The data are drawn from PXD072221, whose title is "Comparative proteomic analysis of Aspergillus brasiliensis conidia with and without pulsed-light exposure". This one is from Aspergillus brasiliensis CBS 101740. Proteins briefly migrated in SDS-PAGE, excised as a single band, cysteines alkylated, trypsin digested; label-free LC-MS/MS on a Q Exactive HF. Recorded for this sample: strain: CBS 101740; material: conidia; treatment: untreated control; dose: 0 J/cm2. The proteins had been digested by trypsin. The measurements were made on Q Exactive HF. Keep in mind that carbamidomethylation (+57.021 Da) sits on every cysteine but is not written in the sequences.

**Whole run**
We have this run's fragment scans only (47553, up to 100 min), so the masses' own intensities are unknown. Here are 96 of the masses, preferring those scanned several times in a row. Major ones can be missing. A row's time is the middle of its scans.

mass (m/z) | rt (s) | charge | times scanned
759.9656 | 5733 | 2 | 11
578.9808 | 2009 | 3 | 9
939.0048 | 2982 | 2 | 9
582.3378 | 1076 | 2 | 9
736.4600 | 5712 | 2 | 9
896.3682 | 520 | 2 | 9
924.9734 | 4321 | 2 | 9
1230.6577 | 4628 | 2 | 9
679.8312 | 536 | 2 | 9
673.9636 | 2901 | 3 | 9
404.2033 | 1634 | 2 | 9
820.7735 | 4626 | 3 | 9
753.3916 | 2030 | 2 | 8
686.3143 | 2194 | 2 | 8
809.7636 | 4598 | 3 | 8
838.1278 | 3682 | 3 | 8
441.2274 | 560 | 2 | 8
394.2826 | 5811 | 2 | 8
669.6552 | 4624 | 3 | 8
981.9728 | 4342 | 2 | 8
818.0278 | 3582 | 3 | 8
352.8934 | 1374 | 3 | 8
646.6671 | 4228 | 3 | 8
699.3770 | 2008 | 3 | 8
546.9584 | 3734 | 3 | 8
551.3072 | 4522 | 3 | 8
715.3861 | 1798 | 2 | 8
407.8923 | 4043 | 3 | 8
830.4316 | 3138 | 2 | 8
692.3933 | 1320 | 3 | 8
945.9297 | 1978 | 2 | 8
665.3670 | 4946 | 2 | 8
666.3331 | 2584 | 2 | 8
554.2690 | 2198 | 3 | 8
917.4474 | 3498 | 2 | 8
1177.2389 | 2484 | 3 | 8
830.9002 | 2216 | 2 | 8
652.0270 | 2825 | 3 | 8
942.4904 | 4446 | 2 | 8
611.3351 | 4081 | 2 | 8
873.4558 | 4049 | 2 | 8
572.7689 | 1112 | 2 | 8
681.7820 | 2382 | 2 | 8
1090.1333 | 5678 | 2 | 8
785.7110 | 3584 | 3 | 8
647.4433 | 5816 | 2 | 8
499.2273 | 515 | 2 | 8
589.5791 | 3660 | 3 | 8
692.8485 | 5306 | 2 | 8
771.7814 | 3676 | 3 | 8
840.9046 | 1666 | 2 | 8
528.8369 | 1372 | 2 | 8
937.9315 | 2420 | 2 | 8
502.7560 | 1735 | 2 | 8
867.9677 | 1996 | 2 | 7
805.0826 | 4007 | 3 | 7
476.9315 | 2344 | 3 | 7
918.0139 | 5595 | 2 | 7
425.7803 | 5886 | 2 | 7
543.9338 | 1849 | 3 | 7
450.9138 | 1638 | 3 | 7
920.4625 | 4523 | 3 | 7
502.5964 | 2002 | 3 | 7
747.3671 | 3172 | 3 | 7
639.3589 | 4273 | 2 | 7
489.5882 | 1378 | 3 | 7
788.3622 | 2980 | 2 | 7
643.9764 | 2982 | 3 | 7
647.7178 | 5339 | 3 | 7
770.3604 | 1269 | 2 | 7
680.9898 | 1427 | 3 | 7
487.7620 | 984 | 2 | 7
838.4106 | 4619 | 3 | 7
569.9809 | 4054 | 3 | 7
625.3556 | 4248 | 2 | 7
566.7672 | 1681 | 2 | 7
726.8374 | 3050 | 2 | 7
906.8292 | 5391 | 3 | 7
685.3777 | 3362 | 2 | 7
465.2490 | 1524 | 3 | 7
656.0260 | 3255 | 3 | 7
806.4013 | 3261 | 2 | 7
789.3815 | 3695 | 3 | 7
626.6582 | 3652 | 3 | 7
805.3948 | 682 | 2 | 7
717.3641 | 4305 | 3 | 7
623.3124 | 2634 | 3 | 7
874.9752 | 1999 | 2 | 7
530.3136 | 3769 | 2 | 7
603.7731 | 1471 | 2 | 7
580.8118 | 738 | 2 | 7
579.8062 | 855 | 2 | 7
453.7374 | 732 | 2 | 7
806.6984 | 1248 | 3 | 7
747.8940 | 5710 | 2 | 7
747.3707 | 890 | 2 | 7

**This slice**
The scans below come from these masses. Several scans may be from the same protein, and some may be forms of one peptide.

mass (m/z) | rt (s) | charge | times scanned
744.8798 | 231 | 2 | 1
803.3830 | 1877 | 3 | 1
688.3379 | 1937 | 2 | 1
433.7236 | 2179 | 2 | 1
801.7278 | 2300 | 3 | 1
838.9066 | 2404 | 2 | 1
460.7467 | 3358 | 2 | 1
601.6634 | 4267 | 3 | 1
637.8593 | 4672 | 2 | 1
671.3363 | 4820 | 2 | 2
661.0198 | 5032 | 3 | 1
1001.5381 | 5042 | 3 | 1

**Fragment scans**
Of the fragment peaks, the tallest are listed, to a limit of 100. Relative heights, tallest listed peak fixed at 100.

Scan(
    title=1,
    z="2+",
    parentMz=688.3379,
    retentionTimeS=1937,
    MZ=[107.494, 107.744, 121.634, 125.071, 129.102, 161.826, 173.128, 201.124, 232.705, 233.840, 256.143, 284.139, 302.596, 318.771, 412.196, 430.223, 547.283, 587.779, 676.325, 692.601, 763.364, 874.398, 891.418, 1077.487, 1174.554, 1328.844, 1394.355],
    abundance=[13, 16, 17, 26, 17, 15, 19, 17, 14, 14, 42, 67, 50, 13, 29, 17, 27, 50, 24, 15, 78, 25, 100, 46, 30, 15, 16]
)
Peptide candidates:
1. LSPWQSESTSPR selected as M+1: very strong
From: glycine--tRNA ligase (ASPBRDRAFT_58086, A0A1L9UB14)
Matched peaks:
y8: 891.418
y7: 763.364
int(PW): 284.139
y10++: 587.779
y9: 1077.487
int(PW-CO): 256.143
y10: 1174.554
int(PWQ): 412.196
y5: 547.283
y8-NH3: 874.398
y6: 676.325
a2: 173.128
b2: 201.124

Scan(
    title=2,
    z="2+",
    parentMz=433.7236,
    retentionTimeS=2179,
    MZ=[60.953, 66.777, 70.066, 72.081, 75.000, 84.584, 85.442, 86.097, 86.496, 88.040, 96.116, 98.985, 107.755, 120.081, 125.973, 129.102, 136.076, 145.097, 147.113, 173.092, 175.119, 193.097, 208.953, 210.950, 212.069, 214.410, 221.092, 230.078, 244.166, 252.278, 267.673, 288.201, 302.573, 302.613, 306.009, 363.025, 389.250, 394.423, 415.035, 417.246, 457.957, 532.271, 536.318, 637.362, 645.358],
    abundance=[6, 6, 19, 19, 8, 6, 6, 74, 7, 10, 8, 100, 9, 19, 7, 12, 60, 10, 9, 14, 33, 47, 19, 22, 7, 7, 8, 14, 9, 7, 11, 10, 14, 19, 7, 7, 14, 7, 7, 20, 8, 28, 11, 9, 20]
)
Peptide candidates:
1. DNTFTLR: very strong
From: glycine--tRNA ligase (ASPBRDRAFT_58086, A0A1L9UB14)
Matched peaks:
Imm-L/I: 86.097
y1: 175.119
Imm-F: 120.081
b2: 230.078
y3: 389.250
y4: 536.318
a1: 88.040
y2: 288.201
y5: 637.362
b2-H2O: 212.069

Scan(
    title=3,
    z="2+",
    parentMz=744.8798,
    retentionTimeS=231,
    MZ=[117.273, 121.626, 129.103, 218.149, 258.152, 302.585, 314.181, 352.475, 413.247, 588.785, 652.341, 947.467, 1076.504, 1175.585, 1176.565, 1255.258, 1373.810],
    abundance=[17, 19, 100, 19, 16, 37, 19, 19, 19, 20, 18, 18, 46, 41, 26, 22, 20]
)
Peptide candidates:
1. GQKVEVDEEKEAK: strong
From: glycine--tRNA ligase (ASPBRDRAFT_58086, A0A1L9UB14)
Matched peaks:
y1-H2O: 129.103
y9: 1076.504
y10: 1175.585
b4: 413.247
b3: 314.181
y2: 218.149
y11++: 652.341
y8: 947.467

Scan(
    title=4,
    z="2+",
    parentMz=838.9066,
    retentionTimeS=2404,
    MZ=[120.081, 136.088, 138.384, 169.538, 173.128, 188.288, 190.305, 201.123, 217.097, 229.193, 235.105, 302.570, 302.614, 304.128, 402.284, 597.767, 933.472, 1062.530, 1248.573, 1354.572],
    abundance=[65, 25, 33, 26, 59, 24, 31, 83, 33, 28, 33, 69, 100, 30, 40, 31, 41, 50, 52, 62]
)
Peptide candidates:
1. SLVEGEETWEDVRK: strong
From: glycine--tRNA ligase (ASPBRDRAFT_58086, A0A1L9UB14)
Matched peaks:
b2: 201.123
a2: 173.128
y10: 1248.573
y8: 1062.530
y7: 933.472
y3: 402.284

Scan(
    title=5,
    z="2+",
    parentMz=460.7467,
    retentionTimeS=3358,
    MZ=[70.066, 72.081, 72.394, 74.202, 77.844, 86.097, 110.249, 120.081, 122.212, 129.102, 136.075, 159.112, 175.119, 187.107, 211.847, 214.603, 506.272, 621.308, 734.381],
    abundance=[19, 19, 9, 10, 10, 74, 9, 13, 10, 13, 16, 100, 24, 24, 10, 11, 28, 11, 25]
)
Peptide candidates:
1. SVLDSMLR: strong
From: glycine--tRNA ligase (ASPBRDRAFT_58086, A0A1L9UB14)
Matched peaks:
a2: 159.112
Imm-L/I: 86.097
y4: 506.272
y6: 734.381
y1: 175.119
b2: 187.107
Imm-V: 72.081
y5: 621.308

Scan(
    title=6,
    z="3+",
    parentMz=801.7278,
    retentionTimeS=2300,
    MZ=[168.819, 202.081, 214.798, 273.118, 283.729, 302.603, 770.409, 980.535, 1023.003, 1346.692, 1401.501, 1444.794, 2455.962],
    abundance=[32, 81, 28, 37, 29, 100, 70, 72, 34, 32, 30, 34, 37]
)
Peptide candidates:
1. SNASPDVQCVYTTPIPEKGSPR: strong
From: glycine--tRNA ligase (ASPBRDRAFT_58086, A0A1L9UB14)
Matched peaks:
b2: 202.081
y9: 980.535
y7: 770.409
b3: 273.118
b19++: 1023.003
y13: 1444.794

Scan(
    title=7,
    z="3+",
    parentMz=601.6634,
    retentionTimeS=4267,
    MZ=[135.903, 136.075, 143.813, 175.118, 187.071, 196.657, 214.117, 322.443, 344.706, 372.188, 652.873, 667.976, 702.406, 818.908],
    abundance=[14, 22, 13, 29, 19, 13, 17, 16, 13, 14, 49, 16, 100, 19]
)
Peptide candidates:
1. ADNVVSTLSVLEPFRR: strong
From: Altered inheritance of mitochondria protein 24, mitochondrial (ASPBRDRAFT_40898, A0A1L9UP16)
Matched peaks:
y12++: 702.406
y11++: 652.873
y1: 175.118
b2: 187.071
int(NV): 214.117

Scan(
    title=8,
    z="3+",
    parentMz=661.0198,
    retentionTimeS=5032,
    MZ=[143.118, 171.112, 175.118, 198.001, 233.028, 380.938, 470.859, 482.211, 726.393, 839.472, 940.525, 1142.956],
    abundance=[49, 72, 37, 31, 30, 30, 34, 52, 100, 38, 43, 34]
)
Peptide candidates:
1. AVEIGLVDNETLGYFLAR selected as M+1: strong
From: glycine--tRNA ligase (ASPBRDRAFT_58086, A0A1L9UB14)
Matched peaks:
y6: 726.393
b2: 171.112
a2: 143.118
y8: 940.525
y7: 839.472
y1: 175.118

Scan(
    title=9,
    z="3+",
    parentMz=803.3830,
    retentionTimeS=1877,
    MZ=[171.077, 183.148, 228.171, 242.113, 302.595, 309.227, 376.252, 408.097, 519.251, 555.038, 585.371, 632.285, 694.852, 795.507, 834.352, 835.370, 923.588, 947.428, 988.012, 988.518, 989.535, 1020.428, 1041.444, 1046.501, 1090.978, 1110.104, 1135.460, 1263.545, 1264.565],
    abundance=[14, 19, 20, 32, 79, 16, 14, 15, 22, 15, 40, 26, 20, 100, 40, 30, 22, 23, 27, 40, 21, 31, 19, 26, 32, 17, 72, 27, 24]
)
Peptide candidates:
1. KVVNCSCVVVKDWGEESQER: strong
From: 40S ribosomal protein S12 (ASPBRDRAFT_197296, A0A1L9UG09)
Matched peaks:
y9: 1135.460
y7: 834.352
y18++: 1090.978
y8: 1020.428
y10: 1263.545
y10++: 632.285
b9: 1046.501
b8: 947.428
y4: 519.251
b2: 228.171
b12++: 694.852
y17++: 1041.444
b3-H2O: 309.227
int(CSC): 408.097

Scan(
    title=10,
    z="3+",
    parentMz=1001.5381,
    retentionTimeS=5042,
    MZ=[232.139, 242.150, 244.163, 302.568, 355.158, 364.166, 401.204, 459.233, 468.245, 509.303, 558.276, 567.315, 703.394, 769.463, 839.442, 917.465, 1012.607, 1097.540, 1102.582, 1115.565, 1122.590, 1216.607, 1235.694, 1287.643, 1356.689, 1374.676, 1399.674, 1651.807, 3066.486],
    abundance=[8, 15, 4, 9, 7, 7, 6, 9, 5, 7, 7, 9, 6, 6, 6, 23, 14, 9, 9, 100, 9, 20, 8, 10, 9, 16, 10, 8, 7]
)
Peptide candidates:
1. VAAIATGLAPAGEIVFFSATPTPSSSDVIGR: strong
From: glycine--tRNA ligase (ASPBRDRAFT_58086, A0A1L9UB14)
Matched peaks:
y11: 1115.565
y9: 917.465
y12: 1216.607
y14: 1374.676
b3: 242.150
y13: 1287.643
y9++: 459.233
y11-H2O: 1097.540
y14-H2O: 1356.689
b13: 1122.590
y16-NH3: 1651.807
b14: 1235.694
y2: 232.139
b6-H2O: 509.303
int(PAGE): 355.158
y11++: 558.276
int(PAGEI): 468.245

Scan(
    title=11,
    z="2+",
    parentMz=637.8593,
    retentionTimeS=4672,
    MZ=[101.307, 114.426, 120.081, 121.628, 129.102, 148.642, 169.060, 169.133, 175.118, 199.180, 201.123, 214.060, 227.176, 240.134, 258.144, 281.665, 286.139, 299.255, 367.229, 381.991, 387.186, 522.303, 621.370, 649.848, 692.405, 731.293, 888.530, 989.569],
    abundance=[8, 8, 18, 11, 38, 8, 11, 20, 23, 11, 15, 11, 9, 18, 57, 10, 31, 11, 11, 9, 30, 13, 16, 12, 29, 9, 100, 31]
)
Peptide candidates:
1. [+42.0106]-SGVTPVAVYALR: very strong
From: FK506-binding protein (ASPBRDRAFT_142141, A0A1L9V1Y0)
Matched peaks:
y8: 888.530
a3: 258.144
y9: 989.569
b3: 286.139
b4: 387.186
y6: 692.405
y1: 175.118
y5: 621.370
int(VT): 201.123
y4: 522.303
b2-H2O: 169.060

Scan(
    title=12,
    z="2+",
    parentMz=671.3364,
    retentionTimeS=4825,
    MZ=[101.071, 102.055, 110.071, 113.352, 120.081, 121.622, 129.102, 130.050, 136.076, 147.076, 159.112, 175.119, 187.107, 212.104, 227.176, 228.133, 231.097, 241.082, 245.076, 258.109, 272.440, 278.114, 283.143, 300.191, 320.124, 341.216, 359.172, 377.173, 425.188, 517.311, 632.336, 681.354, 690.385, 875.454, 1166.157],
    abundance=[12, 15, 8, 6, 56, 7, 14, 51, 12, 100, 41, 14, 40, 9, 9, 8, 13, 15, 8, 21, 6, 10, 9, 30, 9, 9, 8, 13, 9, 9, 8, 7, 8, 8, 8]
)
Peptide candidates:
1. SVLLNYFQTEQ: moderate
From: 40S ribosomal protein S12 (ASPBRDRAFT_197296, A0A1L9UG09), if the peptide is right
Matched peaks:
y1: 147.076
Imm-F: 120.081
y1-NH3: 130.050
a2: 159.112
b2: 187.107
b3: 300.191
y2-H2O: 258.109
Imm-E: 102.055
int(TE): 231.097
y3: 377.173
Imm-Q: 101.071
Imm-Y: 136.076
int(NY): 278.114
int(LLN): 341.216
int(LL): 227.176
int(LN): 228.133
b6: 690.385

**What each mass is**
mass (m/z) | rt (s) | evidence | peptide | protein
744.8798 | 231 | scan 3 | GQKVEVDEEKEAK | glycine--tRNA ligase (A0A1L9UB14)
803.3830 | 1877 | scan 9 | KVVNCSCVVVKDWGEESQER | 40S ribosomal protein S12 (A0A1L9UG09)
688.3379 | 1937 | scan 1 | LSPWQSESTSPR selected as M+1 | glycine--tRNA ligase (A0A1L9UB14)
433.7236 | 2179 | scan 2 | DNTFTLR | glycine--tRNA ligase (A0A1L9UB14)
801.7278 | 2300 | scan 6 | SNASPDVQCVYTTPIPEKGSPR | glycine--tRNA ligase (A0A1L9UB14)
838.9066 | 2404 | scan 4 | SLVEGEETWEDVRK | glycine--tRNA ligase (A0A1L9UB14)
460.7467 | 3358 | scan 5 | SVLDSMLR | glycine--tRNA ligase (A0A1L9UB14)
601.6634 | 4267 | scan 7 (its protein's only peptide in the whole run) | ADNVVSTLSVLEPFRR | Altered inheritance of mitochondria protein 24, mitochondrial (A0A1L9UP16) (rests on one peptide)
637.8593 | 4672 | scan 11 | [+42.0106]-SGVTPVAVYALR | FK506-binding protein (A0A1L9V1Y0)
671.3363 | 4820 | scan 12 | SVLLNYFQTEQ (uncertain) | 40S ribosomal protein S12 (A0A1L9UG09), if the peptide is right
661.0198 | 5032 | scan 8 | AVEIGLVDNETLGYFLAR selected as M+1 | glycine--tRNA ligase (A0A1L9UB14)
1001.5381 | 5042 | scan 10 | VAAIATGLAPAGEIVFFSATPTPSSSDVIGR | glycine--tRNA ligase (A0A1L9UB14)

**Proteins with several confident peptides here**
- Scans 1, 2, 3, 4, 5, 6, 8 and 10: 8 peptides of glycine--tRNA ligase (ASPBRDRAFT_58086, A0A1L9UB14). These scans cover residues 15-22, 127-139, 318-335, 605-611, 632-645, 764-806 and 851-872 of its 1246 residues.